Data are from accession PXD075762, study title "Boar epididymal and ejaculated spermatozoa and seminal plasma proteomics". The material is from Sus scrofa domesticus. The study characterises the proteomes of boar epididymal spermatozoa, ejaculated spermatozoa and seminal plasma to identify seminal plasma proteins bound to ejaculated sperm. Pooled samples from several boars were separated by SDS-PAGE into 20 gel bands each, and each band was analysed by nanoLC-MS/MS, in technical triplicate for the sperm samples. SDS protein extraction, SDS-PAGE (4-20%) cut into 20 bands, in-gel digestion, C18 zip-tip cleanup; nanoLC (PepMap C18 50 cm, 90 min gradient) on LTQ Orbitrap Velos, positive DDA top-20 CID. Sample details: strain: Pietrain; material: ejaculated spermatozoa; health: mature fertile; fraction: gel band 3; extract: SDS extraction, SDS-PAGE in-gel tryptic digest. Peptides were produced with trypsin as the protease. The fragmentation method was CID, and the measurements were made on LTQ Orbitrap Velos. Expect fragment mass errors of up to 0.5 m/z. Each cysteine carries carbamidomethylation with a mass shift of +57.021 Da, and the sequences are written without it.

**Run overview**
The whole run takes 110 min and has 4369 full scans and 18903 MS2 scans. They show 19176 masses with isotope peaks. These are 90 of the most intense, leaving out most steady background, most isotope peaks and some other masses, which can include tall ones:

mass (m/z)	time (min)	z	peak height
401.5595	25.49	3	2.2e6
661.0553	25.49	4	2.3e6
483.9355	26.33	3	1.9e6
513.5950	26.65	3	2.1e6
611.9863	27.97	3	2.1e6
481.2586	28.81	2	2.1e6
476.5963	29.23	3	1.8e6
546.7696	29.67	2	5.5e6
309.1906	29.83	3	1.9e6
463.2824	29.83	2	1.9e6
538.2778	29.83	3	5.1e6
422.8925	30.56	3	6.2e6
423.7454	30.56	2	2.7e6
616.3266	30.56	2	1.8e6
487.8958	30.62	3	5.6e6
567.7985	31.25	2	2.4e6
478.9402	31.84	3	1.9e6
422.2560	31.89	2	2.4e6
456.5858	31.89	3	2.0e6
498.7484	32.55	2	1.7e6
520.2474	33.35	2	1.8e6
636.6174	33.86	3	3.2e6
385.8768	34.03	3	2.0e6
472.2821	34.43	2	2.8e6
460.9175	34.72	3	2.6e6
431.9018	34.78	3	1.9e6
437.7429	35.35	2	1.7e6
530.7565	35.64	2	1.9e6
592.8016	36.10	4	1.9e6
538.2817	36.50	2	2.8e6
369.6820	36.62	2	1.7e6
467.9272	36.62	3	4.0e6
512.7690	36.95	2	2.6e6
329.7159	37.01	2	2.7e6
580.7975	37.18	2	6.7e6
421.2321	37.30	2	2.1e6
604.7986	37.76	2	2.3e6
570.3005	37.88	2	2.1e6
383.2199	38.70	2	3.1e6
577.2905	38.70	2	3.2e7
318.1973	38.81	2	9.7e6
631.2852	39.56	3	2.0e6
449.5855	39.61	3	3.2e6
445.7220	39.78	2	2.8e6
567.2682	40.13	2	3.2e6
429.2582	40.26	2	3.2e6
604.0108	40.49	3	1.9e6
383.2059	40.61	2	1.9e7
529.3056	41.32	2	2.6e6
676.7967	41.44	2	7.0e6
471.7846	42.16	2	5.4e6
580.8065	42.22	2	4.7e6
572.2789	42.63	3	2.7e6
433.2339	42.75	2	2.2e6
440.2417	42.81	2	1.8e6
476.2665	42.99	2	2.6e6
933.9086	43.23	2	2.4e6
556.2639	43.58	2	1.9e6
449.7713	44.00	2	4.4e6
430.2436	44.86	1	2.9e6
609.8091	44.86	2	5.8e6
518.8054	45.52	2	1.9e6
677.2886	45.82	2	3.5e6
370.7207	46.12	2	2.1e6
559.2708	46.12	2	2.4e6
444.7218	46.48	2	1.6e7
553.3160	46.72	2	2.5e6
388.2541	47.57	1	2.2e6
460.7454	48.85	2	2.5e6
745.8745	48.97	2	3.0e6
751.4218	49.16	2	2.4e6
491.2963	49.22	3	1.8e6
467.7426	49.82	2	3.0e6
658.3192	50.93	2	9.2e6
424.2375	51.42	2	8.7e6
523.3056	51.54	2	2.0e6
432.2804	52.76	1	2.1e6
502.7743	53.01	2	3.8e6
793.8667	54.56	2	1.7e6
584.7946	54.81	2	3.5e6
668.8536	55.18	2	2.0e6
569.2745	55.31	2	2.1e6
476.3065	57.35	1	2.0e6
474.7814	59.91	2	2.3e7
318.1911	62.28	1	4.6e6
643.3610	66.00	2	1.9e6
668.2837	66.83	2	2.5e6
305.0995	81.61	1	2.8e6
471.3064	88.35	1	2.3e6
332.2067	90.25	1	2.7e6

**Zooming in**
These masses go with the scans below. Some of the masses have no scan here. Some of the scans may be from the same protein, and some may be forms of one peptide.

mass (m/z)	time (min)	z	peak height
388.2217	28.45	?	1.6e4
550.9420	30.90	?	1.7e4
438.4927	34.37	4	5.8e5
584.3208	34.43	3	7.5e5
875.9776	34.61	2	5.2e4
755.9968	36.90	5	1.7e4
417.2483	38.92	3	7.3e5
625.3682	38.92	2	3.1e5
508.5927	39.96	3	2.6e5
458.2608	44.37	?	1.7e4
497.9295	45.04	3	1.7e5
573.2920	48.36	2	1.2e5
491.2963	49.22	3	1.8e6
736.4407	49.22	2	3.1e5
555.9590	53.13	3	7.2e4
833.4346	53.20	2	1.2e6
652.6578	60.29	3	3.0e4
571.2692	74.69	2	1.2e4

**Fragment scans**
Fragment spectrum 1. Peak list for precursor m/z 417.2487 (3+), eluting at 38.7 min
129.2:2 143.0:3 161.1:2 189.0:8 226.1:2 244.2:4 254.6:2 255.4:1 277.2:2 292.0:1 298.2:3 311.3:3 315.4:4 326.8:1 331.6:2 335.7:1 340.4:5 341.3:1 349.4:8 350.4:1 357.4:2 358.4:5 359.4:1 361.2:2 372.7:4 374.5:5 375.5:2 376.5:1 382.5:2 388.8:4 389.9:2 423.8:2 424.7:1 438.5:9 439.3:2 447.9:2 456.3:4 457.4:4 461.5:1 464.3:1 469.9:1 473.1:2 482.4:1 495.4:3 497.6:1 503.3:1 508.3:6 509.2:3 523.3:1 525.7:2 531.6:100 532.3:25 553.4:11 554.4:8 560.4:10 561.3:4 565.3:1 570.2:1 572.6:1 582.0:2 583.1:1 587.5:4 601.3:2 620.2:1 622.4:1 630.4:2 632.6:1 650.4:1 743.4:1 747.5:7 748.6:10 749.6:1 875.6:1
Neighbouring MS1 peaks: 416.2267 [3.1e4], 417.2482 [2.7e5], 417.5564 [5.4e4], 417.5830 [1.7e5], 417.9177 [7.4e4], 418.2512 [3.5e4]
First choice: STWKPPPVIPK [confident]
Ions assigned: [(129.2, "y1-H2O"), (161.1, "a2"), (189.0, "b2"), (226.1, "y2-H2O"), (244.2, "y2"), (349.4, "b6 2+"), (357.4, "y3"), (438.5, "y8 2+ or b8-H2O 2+"), (456.3, "y4"), (531.6, "y9 2+"), (553.4, "y5"), (582.0, "y10 2+"), (747.5, "y7")]

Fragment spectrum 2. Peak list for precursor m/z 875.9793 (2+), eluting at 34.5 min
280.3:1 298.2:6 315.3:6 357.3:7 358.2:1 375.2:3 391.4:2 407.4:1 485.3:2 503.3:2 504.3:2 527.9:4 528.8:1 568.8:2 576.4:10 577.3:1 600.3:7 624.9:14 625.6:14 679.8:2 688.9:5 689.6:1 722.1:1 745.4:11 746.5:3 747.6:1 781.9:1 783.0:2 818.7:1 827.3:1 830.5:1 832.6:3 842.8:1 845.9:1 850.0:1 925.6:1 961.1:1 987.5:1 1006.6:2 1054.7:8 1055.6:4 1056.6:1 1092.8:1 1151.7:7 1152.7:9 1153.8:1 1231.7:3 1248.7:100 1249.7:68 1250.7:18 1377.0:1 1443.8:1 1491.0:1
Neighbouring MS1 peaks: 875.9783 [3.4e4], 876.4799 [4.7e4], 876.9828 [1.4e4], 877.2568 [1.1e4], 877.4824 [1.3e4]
Compared with scan 1, the neutral mass is about 501.22 Da heavier. Moved by the same mass, divided by the ion's charge: scan 1's y2 to 745.4 (y6 here), y5 to 1054.7 (y9 here), y7 to 1248.7 (y11 here), y10 2+ to 832.6 (y14 2+ here).
First choice: STWKPPPVIPKEESR [confident]
Ions assigned: [(357.3, "b3-H2O"), (358.2, "b3-H2O isotope"), (375.2, "b3"), (485.3, "b4-H2O"), (527.9, "y9 2+"), (576.4, "y10 2+"), (600.3, "b5"), (624.9, "y11 2+"), (688.9, "y12 2+"), (745.4, "y6"), (746.5, "y6 isotope"), (832.6, "y14 2+"), (1006.6, "b9"), (1054.7, "y9"), (1055.6, "y9 isotope"), (1151.7, "y10"), (1248.7, "y11"), (1249.7, "y11 isotope")]

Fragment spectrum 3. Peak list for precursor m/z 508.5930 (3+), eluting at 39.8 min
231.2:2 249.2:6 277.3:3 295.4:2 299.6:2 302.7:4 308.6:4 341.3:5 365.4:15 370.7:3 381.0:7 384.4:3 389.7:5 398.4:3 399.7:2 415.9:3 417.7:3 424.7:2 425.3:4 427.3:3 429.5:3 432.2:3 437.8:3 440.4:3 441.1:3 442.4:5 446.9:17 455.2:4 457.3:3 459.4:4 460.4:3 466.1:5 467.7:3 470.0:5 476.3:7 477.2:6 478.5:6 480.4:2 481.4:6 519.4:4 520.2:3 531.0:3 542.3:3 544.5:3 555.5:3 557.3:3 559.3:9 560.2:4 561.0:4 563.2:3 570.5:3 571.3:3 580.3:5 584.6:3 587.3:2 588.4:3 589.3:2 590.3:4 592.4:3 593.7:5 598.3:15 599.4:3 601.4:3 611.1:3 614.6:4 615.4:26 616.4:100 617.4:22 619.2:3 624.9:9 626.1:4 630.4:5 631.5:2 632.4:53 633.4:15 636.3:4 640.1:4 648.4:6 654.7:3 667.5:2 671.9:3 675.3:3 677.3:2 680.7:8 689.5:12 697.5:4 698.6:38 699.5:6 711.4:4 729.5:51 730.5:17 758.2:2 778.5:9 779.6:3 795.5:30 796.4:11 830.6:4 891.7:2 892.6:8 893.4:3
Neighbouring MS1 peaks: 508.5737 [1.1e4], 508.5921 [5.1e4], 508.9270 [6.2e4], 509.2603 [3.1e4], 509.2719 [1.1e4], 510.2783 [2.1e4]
First choice: KFENIYIGW[Dioxidation]GHK [probable]
Ions assigned: [(341.3, "y3"), (365.4, "y6 2+"), (446.9, "y7 2+"), (519.4, "b4"), (559.3, "y4"), (560.2, "y4 isotope"), (598.3, "y5-H2O"), (615.4, "b5-NH3"), (616.4, "y5"), (617.4, "y5 isotope"), (624.9, "y10 2+"), (632.4, "b5"), (633.4, "b5 isotope"), (689.5, "b11 2+ or y11-H2O 2+"), (698.6, "y11 2+"), (729.5, "y6"), (730.5, "y6 isotope"), (795.5, "b6"), (796.4, "b6 isotope"), (892.6, "y7"), (893.4, "y7 isotope")]

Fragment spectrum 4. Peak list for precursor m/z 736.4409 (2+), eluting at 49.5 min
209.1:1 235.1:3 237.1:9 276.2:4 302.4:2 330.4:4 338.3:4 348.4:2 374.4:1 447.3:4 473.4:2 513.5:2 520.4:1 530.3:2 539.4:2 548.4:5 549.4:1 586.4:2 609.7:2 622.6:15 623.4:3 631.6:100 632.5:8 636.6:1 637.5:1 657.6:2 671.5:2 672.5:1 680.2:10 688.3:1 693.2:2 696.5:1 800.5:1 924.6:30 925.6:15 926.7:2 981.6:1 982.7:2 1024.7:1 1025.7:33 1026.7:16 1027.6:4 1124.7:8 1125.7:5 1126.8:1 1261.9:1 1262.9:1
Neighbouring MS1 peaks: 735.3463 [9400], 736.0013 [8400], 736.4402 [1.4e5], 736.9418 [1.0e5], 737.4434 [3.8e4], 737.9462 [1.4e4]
First choice: LPHVTPIQIVQAR [confident]
Ions assigned: [(330.4, "b3-H2O"), (447.3, "b4"), (513.5, "y9 2+"), (548.4, "b5"), (549.4, "b5 isotope"), (586.4, "y5"), (622.6, "y11-H2O 2+"), (631.6, "y11 2+"), (680.2, "y12 2+"), (924.6, "y8"), (925.6, "y8 isotope"), (1025.7, "y9"), (1026.7, "y9 isotope"), (1124.7, "y10"), (1125.7, "y10 isotope")]

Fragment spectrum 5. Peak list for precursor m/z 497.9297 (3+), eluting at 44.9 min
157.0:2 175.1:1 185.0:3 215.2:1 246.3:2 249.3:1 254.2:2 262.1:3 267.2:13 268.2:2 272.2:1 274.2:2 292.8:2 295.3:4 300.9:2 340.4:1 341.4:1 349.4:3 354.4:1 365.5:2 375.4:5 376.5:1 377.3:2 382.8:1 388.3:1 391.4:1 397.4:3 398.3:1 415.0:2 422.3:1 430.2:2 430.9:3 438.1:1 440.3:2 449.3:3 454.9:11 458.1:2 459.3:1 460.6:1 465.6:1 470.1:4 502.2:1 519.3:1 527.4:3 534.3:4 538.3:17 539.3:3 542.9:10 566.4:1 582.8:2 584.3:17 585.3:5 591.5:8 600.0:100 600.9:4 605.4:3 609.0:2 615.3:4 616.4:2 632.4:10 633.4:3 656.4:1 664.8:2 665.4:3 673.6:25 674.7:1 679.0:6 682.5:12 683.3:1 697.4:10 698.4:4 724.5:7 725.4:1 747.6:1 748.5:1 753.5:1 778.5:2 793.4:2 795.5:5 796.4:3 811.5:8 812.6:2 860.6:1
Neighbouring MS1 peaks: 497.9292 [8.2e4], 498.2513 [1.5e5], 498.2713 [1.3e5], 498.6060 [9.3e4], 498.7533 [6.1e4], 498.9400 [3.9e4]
Against scan 3, the neutral mass is about 31.99 Da lighter. The peaks in common include scan 3's b5 and b6. Shifted by that mass, divided by the ion's charge: that scan's y4 to 527.4, y5 to 584.3, y6 to 697.4, y6 2+ to 349.4, y7 2+ to 430.9.
First choice: KFENIYIGWGHK [confident]
Ions assigned: [(267.2, "y2-NH3"), (349.4, "y6 2+"), (377.3, "a3"), (430.9, "y7 2+"), (454.9, "b7 2+"), (527.4, "y4"), (584.3, "y5"), (585.3, "y5 isotope"), (600.0, "y10-H2O 2+"), (609.0, "y10 2+"), (615.3, "b5-NH3"), (616.4, "b5-NH3 isotope"), (632.4, "b5"), (633.4, "b5 isotope"), (673.6, "b11 2+ or y11-H2O 2+"), (682.5, "y11 2+"), (697.4, "y6"), (698.4, "y6 isotope"), (795.5, "b6"), (796.4, "b6 isotope")]

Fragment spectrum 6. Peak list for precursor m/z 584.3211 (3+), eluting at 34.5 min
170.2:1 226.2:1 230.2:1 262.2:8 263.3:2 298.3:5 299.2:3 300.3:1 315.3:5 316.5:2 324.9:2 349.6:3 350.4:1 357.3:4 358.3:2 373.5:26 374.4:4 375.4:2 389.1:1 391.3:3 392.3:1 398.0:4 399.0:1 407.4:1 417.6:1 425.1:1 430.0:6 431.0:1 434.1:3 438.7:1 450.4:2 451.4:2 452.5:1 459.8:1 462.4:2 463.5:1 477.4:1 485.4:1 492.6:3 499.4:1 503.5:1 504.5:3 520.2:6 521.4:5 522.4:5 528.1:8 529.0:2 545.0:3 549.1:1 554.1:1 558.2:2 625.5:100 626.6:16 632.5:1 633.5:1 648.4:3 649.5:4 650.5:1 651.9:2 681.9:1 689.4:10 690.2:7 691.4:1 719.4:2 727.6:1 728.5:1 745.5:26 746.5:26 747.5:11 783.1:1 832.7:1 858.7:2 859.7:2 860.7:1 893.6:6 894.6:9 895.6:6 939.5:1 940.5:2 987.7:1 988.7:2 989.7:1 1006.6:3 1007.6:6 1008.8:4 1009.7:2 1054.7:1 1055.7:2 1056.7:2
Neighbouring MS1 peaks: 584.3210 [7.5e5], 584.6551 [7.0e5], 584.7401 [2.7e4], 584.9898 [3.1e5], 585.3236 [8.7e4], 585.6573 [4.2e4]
Same neutral mass as scan 2, at another charge and at about the same time. Recurring here: that scan's b9, y9 2+ and y12 2+.
First choice: STWKPPPVIPKEESR [confident]
Ions assigned: [(262.2, "y2"), (357.3, "b3-H2O"), (373.5, "y6 2+"), (391.3, "y3"), (398.0, "b7 2+"), (430.0, "y7 2+"), (520.2, "y4"), (528.1, "y9 2+"), (648.4, "y5"), (689.4, "y12 2+"), (745.5, "y6 or b13 2+"), (893.6, "b8"), (1006.6, "b9")]

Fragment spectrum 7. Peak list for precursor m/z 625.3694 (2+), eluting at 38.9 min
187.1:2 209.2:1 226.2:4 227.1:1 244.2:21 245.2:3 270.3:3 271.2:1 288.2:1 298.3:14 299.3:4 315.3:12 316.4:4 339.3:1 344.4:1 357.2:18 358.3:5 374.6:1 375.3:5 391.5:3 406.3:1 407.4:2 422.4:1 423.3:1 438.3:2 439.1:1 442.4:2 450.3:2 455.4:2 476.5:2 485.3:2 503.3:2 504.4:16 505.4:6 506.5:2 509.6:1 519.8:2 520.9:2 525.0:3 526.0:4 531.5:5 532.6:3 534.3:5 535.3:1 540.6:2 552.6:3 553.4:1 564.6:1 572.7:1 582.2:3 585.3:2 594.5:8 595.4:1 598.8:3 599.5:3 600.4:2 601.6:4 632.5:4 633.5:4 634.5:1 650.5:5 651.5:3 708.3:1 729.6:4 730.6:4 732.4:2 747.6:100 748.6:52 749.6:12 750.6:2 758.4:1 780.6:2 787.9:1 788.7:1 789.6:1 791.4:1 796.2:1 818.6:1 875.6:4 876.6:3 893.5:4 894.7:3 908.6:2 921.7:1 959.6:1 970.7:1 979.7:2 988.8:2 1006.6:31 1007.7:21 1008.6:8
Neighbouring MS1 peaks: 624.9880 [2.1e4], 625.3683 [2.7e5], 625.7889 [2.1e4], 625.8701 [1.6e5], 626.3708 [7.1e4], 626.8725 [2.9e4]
The same neutral mass as scan 1, in a different charge state and at about the same time. Shared peaks include that scan's y2, y7 and y9 2+.
First choice: STWKPPPVIPK [confident]
Ions assigned: [(226.2, "y2-H2O"), (244.2, "y2"), (357.2, "b3-H2O or y3"), (375.3, "b3"), (531.5, "y9 2+"), (632.5, "y6-H2O"), (650.5, "y6"), (729.6, "y7-H2O"), (747.6, "y7"), (748.6, "y7 isotope"), (893.5, "b8"), (988.8, "b9-H2O"), (1006.6, "b9"), (1007.7, "b9 isotope")]

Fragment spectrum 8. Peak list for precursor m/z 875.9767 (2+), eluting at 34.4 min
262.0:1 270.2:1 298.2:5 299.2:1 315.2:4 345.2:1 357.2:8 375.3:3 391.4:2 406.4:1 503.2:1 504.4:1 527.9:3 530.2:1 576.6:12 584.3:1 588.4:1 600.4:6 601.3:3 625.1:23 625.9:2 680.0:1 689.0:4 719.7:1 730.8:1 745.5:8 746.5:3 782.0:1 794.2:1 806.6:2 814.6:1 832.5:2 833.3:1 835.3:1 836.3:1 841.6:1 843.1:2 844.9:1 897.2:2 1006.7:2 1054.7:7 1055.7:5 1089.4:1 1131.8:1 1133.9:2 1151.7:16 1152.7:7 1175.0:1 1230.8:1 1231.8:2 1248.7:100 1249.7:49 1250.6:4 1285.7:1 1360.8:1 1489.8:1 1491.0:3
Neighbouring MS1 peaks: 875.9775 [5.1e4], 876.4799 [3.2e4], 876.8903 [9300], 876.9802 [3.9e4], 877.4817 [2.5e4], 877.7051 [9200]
Same neutral mass as scan 6, at another charge and at about the same time. Shared peaks include scan 6's b9, y9 2+ and y12 2+.
First choice: STWKPPPVIPKEESR [confident]
Ions assigned: [(357.2, "b3-H2O"), (375.3, "b3"), (527.9, "y9 2+"), (576.6, "y10 2+"), (600.4, "b5"), (601.3, "b5 isotope"), (625.1, "y11 2+"), (689.0, "y12 2+"), (745.5, "y6"), (746.5, "y6 isotope"), (1006.7, "b9"), (1054.7, "y9"), (1055.7, "y9 isotope"), (1151.7, "y10"), (1152.7, "y10 isotope"), (1231.8, "b11"), (1248.7, "y11"), (1249.7, "y11 isotope"), (1360.8, "b12")]

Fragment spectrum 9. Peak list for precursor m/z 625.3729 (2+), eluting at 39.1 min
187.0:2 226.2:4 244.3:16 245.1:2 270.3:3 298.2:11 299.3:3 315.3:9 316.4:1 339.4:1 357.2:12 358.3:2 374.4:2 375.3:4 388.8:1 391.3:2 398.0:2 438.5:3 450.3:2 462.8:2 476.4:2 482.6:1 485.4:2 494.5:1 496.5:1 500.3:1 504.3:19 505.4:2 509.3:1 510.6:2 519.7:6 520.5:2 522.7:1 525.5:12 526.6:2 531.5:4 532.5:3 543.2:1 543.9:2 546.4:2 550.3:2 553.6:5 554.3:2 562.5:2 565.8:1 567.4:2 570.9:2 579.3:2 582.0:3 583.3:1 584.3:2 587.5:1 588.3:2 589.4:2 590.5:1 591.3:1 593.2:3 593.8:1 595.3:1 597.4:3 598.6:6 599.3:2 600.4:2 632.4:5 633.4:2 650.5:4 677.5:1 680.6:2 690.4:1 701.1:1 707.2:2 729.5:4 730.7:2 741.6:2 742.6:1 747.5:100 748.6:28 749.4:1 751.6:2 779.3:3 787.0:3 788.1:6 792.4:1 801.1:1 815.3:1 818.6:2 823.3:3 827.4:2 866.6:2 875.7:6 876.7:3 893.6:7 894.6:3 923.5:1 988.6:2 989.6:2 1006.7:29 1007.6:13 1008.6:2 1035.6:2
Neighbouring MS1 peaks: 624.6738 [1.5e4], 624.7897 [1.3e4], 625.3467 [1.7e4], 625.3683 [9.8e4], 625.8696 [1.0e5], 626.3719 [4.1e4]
The same neutral mass as scan 1, in a different charge state and at about the same time. Recurring here: scan 1's y2, y5, y7, y9 2+ and y10 2+.
First choice: STWKPPPVIPK [probable]
Ions assigned: [(226.2, "y2-H2O"), (244.3, "y2"), (357.2, "b3-H2O"), (375.3, "b3"), (531.5, "y9 2+"), (553.6, "y5"), (582.0, "y10 2+"), (600.4, "b5"), (650.5, "y6"), (747.5, "y7"), (748.6, "y7 isotope"), (875.7, "y8"), (893.6, "b8"), (894.6, "b8 isotope"), (988.6, "b9-H2O"), (989.6, "b9-H2O isotope"), (1006.7, "b9"), (1007.6, "b9 isotope")]

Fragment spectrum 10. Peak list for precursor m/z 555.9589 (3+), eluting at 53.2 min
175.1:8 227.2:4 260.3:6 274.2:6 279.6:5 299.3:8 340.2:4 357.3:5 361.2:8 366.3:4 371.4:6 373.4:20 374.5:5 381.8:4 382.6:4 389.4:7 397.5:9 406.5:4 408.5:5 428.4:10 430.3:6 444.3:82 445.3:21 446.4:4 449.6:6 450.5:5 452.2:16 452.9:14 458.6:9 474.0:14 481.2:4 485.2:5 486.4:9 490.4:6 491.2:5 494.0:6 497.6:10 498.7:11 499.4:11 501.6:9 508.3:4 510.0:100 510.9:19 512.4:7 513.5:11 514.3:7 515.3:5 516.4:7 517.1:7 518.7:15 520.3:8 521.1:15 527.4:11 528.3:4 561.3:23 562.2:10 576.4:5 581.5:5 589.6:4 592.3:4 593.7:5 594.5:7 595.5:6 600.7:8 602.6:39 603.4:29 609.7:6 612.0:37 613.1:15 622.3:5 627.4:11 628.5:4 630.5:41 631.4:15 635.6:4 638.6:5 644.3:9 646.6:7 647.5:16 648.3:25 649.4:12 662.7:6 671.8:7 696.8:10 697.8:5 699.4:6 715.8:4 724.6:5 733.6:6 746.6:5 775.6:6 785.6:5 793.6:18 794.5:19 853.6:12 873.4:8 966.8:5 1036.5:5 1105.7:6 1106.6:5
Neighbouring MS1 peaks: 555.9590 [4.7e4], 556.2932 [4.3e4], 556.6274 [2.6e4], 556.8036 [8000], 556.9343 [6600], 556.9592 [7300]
First choice: LSCSLSPQYSVAVVR [confident]
Ions assigned: [(175.1, "y1"), (274.2, "y2"), (361.2, "b3"), (373.4, "y3 or b7 2+"), (397.5, "y7 2+"), (428.4, "b8-H2O 2+"), (444.3, "y4"), (445.3, "y4 isotope"), (510.0, "y9 2+"), (518.7, "b9 2+"), (561.3, "b5"), (562.2, "b5 isotope"), (602.6, "b11-H2O 2+"), (612.0, "b11 2+"), (630.5, "y6"), (631.4, "y6 isotope"), (647.5, "b12 2+"), (648.3, "b6"), (649.4, "b6 isotope"), (696.8, "b13 2+"), (733.6, "y13 2+"), (793.6, "y7"), (873.4, "b8"), (1036.5, "b9"), (1105.7, "y10"), (1106.6, "y10 isotope")]

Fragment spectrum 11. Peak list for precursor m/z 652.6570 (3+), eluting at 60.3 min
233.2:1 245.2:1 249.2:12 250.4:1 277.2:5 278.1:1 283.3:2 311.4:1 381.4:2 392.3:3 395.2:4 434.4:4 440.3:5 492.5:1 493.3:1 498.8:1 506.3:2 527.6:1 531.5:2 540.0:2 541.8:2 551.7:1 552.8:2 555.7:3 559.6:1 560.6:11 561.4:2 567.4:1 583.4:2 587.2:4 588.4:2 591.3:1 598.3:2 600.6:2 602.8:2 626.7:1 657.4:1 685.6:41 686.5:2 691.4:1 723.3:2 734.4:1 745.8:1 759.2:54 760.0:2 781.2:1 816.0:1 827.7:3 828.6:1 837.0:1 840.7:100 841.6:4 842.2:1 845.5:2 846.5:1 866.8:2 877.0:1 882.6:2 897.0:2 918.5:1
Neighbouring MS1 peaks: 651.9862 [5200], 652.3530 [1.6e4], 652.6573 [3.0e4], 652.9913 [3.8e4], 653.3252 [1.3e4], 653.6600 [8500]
First choice: YLYFVCNEPGRPWVR [confident]
Ions assigned: [(249.2, "a2"), (277.2, "b2"), (434.4, "y7 2+"), (440.3, "b3"), (555.7, "y9 2+"), (560.6, "y13 3+"), (587.2, "b4"), (685.6, "y11 2+"), (759.2, "y12 2+"), (840.7, "y13 2+"), (897.0, "y14 2+")]

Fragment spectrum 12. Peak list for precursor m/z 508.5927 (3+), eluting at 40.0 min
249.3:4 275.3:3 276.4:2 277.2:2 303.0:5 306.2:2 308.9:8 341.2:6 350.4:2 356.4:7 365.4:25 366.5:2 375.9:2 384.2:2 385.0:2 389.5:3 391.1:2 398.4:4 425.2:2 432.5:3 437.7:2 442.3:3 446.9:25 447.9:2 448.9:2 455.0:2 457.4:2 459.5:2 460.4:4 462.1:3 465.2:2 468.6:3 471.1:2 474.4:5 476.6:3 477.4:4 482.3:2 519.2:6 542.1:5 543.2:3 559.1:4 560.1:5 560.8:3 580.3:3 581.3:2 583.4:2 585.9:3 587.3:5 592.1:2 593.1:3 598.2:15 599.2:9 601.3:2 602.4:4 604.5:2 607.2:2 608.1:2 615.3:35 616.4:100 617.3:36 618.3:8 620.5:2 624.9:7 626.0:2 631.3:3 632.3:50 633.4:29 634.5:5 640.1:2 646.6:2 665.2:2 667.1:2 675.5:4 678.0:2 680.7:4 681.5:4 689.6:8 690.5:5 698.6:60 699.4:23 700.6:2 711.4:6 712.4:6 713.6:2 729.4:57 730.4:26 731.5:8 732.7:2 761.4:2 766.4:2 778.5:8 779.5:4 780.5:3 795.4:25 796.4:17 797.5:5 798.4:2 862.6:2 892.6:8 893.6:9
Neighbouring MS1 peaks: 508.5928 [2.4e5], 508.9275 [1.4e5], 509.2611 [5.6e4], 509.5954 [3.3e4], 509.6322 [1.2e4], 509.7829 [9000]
Same precursor as scan 3 and at about the same time. Recurring here: scan 3's b6, y3, y5, y6, y6 2+, y7, y7 2+ and y11 2+.
First choice: KFENIYIGW[Dioxidation]GHK [probable]
Ions assigned: [(341.2, "y3"), (365.4, "y6 2+"), (446.9, "y7 2+"), (519.2, "b4"), (598.2, "y5-H2O"), (616.4, "y5"), (617.3, "y5 isotope"), (632.3, "b5"), (689.6, "b11 2+ or y11-H2O 2+"), (698.6, "y11 2+"), (729.4, "y6"), (730.4, "y6 isotope"), (795.4, "b6"), (796.4, "b6 isotope"), (892.6, "y7")]

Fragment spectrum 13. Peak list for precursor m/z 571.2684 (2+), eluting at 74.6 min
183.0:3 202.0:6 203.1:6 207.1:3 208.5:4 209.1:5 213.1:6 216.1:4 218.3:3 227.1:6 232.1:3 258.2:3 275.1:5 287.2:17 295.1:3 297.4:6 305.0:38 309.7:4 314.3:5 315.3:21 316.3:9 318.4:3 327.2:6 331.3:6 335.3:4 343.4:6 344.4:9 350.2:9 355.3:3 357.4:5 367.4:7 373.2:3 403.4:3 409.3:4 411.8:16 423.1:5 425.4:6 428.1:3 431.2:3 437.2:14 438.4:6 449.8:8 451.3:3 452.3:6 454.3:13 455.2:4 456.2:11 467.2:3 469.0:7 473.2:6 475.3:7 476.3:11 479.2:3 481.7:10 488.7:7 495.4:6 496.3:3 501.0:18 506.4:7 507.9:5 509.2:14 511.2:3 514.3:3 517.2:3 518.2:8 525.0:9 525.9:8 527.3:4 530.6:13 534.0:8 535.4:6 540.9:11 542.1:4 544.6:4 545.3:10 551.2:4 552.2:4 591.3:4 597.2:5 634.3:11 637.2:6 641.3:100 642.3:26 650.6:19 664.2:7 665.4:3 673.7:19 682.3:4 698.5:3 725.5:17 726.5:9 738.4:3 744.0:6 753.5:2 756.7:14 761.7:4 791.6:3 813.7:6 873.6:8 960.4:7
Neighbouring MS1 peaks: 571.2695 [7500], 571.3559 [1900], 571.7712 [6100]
First choice: SNLWPGAYAY [probable]
Ions assigned: [(202.0, "b2"), (287.2, "a3"), (315.3, "b3"), (641.3, "y6"), (642.3, "y6 isotope"), (960.4, "b9")]

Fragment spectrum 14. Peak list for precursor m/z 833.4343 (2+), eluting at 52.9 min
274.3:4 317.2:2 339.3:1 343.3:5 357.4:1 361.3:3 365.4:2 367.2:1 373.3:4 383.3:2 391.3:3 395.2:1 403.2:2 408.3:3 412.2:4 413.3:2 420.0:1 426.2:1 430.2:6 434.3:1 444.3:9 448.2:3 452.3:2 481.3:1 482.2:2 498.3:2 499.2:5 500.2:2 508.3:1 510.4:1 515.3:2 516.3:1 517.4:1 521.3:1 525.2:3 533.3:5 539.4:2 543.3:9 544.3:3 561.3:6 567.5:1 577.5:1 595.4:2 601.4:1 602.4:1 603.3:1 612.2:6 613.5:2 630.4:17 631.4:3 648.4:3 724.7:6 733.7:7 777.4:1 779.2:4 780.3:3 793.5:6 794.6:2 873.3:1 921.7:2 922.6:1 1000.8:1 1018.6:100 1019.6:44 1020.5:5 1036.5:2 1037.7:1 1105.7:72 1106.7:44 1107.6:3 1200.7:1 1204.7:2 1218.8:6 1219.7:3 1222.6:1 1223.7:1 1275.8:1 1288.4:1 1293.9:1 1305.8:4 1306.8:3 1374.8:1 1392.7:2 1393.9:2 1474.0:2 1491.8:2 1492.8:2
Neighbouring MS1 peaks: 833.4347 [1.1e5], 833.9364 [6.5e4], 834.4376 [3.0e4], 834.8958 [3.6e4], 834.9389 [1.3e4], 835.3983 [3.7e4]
Same neutral mass as scan 10, at another charge and at about the same time. Recurring here: that scan's b3, b5, b6, y2, y4, y7 and y10.
First choice: LSCSLSPQYSVAVVR [confident]
Ions assigned: [(274.3, "y2"), (343.3, "b3-H2O"), (361.3, "b3"), (373.3, "y3"), (430.2, "b4-H2O"), (444.3, "y4"), (448.2, "b4"), (452.3, "y8-H2O 2+"), (533.3, "a5"), (543.3, "b5-H2O"), (544.3, "b5-H2O isotope"), (561.3, "b5"), (630.4, "b6-H2O or y6"), (648.4, "b6"), (793.5, "y7"), (794.6, "y7 isotope"), (921.7, "y8"), (922.6, "y8 isotope"), (1018.6, "y9"), (1019.6, "y9 isotope"), (1105.7, "y10"), (1106.7, "y10 isotope"), (1218.8, "y11"), (1219.7, "y11 isotope"), (1305.8, "y12"), (1306.8, "y12 isotope"), (1392.7, "b13"), (1393.9, "b13 isotope"), (1491.8, "b14"), (1492.8, "b14 isotope")]

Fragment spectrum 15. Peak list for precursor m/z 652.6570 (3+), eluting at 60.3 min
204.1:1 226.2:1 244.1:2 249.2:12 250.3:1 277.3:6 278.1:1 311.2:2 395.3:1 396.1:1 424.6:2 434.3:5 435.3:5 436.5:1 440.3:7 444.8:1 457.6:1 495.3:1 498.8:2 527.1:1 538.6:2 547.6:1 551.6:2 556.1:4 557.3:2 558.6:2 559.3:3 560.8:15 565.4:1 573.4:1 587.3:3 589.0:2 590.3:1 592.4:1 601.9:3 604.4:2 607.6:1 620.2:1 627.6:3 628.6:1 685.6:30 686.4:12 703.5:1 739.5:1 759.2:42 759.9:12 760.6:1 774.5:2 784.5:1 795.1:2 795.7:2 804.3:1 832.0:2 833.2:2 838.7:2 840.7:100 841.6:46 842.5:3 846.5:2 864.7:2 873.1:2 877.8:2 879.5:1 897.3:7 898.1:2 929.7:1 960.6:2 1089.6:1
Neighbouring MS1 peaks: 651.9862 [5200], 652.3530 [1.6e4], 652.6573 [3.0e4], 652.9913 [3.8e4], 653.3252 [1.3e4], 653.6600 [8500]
The same precursor as scan 11 and at about the same time. Recurring here: scan 11's b4, y7 2+, y9 2+, y11 2+, y12 2+, y13 2+, y13 3+ and y14 2+.
First choice: YLYFVCNEPGRPWVR [confident]
Ions assigned: [(249.2, "a2"), (277.3, "b2"), (434.3, "y7 2+"), (440.3, "b3"), (498.8, "y8 2+"), (556.1, "y9 2+"), (559.3, "a4"), (560.8, "y13 3+"), (587.3, "b4"), (685.6, "y11 2+"), (686.4, "b5"), (759.2, "y12 2+"), (840.7, "y13 2+"), (897.3, "y14 2+")]

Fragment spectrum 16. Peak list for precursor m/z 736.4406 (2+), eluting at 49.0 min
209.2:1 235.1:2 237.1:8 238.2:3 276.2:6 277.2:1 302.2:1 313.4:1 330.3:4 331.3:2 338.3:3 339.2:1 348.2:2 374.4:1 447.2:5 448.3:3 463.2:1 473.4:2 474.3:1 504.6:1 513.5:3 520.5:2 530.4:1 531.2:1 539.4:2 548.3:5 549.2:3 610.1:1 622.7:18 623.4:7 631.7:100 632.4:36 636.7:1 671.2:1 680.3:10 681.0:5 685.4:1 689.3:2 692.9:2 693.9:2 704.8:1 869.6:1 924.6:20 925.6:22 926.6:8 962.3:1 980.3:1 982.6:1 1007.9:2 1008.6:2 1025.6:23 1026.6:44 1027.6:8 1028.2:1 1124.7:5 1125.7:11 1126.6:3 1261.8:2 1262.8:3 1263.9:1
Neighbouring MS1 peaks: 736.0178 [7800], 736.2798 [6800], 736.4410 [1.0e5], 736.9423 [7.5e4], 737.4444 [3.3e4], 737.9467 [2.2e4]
The same precursor as scan 4 and at about the same time. The peaks in common include scan 4's b4, b5, y8, y9, y9 2+, y10, y11 2+ and y12 2+.
First choice: LPHVTPIQIVQAR [confident]
Ions assigned: [(330.3, "b3-H2O"), (348.2, "b3"), (447.2, "b4"), (513.5, "y9 2+"), (548.3, "b5"), (631.7, "y11 2+"), (680.3, "y12 2+"), (924.6, "y8"), (1025.6, "y9"), (1124.7, "y10"), (1261.8, "y11")]

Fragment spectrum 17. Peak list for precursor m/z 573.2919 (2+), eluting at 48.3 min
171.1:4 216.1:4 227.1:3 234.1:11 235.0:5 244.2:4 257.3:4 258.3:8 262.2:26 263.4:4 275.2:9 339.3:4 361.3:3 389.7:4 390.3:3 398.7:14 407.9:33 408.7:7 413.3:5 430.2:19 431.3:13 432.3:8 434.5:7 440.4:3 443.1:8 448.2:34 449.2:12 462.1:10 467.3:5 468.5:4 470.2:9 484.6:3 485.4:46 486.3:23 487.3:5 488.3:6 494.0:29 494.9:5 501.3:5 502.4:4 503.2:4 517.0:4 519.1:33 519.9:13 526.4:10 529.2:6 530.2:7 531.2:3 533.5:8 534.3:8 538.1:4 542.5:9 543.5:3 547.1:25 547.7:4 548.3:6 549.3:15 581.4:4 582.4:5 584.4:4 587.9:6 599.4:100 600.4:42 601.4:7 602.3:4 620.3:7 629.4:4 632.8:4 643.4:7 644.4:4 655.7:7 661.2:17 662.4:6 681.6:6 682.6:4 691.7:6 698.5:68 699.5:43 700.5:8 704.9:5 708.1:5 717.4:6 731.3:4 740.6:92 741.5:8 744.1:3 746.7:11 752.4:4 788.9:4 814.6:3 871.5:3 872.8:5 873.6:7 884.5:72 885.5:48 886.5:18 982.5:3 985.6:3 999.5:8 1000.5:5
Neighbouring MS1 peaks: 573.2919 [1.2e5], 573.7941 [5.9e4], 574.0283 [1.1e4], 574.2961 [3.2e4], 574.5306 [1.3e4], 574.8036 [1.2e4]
First choice: CTWVNPLQK [confident]
Ions assigned: [(234.1, "a2"), (244.2, "b2-H2O"), (262.2, "b2"), (275.2, "y2"), (430.2, "b3-H2O"), (443.1, "y7 2+"), (448.2, "b3"), (449.2, "b3 isotope"), (485.4, "y4"), (529.2, "b4-H2O"), (547.1, "b4"), (582.4, "y5-NH3"), (599.4, "y5"), (600.4, "y5 isotope"), (643.4, "b5-H2O"), (661.2, "b5"), (662.4, "b5 isotope"), (698.5, "y6"), (871.5, "b7"), (884.5, "y7"), (885.5, "y7 isotope"), (982.5, "b8-NH3"), (985.6, "y8"), (999.5, "b8"), (1000.5, "b8 isotope")]

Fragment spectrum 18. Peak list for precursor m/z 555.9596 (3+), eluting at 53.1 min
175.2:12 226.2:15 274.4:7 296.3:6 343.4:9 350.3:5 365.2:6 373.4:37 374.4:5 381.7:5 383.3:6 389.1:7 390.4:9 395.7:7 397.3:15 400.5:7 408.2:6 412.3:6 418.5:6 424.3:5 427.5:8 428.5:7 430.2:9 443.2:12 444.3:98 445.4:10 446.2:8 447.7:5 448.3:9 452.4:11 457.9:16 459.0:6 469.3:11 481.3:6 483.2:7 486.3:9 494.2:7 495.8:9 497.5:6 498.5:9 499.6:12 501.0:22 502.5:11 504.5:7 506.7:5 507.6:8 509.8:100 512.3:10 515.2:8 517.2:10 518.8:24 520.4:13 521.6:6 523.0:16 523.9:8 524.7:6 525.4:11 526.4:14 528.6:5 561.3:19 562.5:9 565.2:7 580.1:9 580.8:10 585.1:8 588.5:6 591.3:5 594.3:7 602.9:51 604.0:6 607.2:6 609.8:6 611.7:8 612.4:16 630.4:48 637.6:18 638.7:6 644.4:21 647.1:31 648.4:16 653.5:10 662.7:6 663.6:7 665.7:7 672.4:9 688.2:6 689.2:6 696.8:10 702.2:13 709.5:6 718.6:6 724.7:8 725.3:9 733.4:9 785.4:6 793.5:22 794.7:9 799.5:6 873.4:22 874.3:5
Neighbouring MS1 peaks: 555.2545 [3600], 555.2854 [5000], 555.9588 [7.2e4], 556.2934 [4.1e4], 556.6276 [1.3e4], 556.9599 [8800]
The same precursor as scan 10 and at about the same time. The peaks in common include scan 10's b12 2+, y1, y4, y6, y7, y7 2+, y9 2+ and y13 2+.
First choice: LSCSLSPQYSVAVVR [confident]
Ions assigned: [(175.2, "y1"), (373.4, "b7 2+ or y3"), (397.3, "y7 2+"), (430.2, "b4-H2O"), (444.3, "y4"), (445.4, "y4 isotope"), (448.3, "b4"), (509.8, "y9 2+"), (518.8, "b9 2+"), (525.4, "y5-H2O"), (561.3, "b5"), (602.9, "b11-H2O 2+"), (611.7, "b11 2+"), (630.4, "y6"), (647.1, "b12 2+"), (648.4, "b6"), (653.5, "y12 2+"), (733.4, "y13 2+"), (793.5, "y7"), (794.7, "y7 isotope"), (873.4, "b8"), (874.3, "b8 isotope")]

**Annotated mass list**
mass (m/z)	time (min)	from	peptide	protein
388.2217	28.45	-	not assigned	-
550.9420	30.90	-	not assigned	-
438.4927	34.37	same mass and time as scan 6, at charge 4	STWKPPPVIPKEESR	RSPH6A
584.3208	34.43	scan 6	STWKPPPVIPKEESR	RSPH6A
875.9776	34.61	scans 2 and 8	STWKPPPVIPKEESR	RSPH6A
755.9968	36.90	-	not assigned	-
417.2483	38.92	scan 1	STWKPPPVIPK	RSPH6A
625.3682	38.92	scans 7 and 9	STWKPPPVIPK	RSPH6A
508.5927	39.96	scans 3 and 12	KFENIYIGW[Dioxidation]GHK	RSPH6A
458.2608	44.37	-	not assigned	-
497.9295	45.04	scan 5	KFENIYIGWGHK	RSPH6A
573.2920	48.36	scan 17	CTWVNPLQK	RSPH6A
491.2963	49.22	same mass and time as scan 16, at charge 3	LPHVTPIQIVQAR	RSPH6A
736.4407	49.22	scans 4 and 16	LPHVTPIQIVQAR	RSPH6A
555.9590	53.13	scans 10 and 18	LSCSLSPQYSVAVVR	RSPH6A
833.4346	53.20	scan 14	LSCSLSPQYSVAVVR	RSPH6A
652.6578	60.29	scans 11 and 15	YLYFVCNEPGRPWVR	RSPH6A
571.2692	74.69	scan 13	SNLWPGAYAY	RSPH6A

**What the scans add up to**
- Scans 1, 2, 3, 4, 5, 6, 7, 8, 9, 10, 11, 12, 13, 14, 15, 16, 17 and 18: 8 peptides of Radial spoke head 6 homolog A (RSPH6A, A0A287AGL6). These scans cover residues 414-428, 434-461, 562-570, 619-643 and 648-659 of its 725 residues.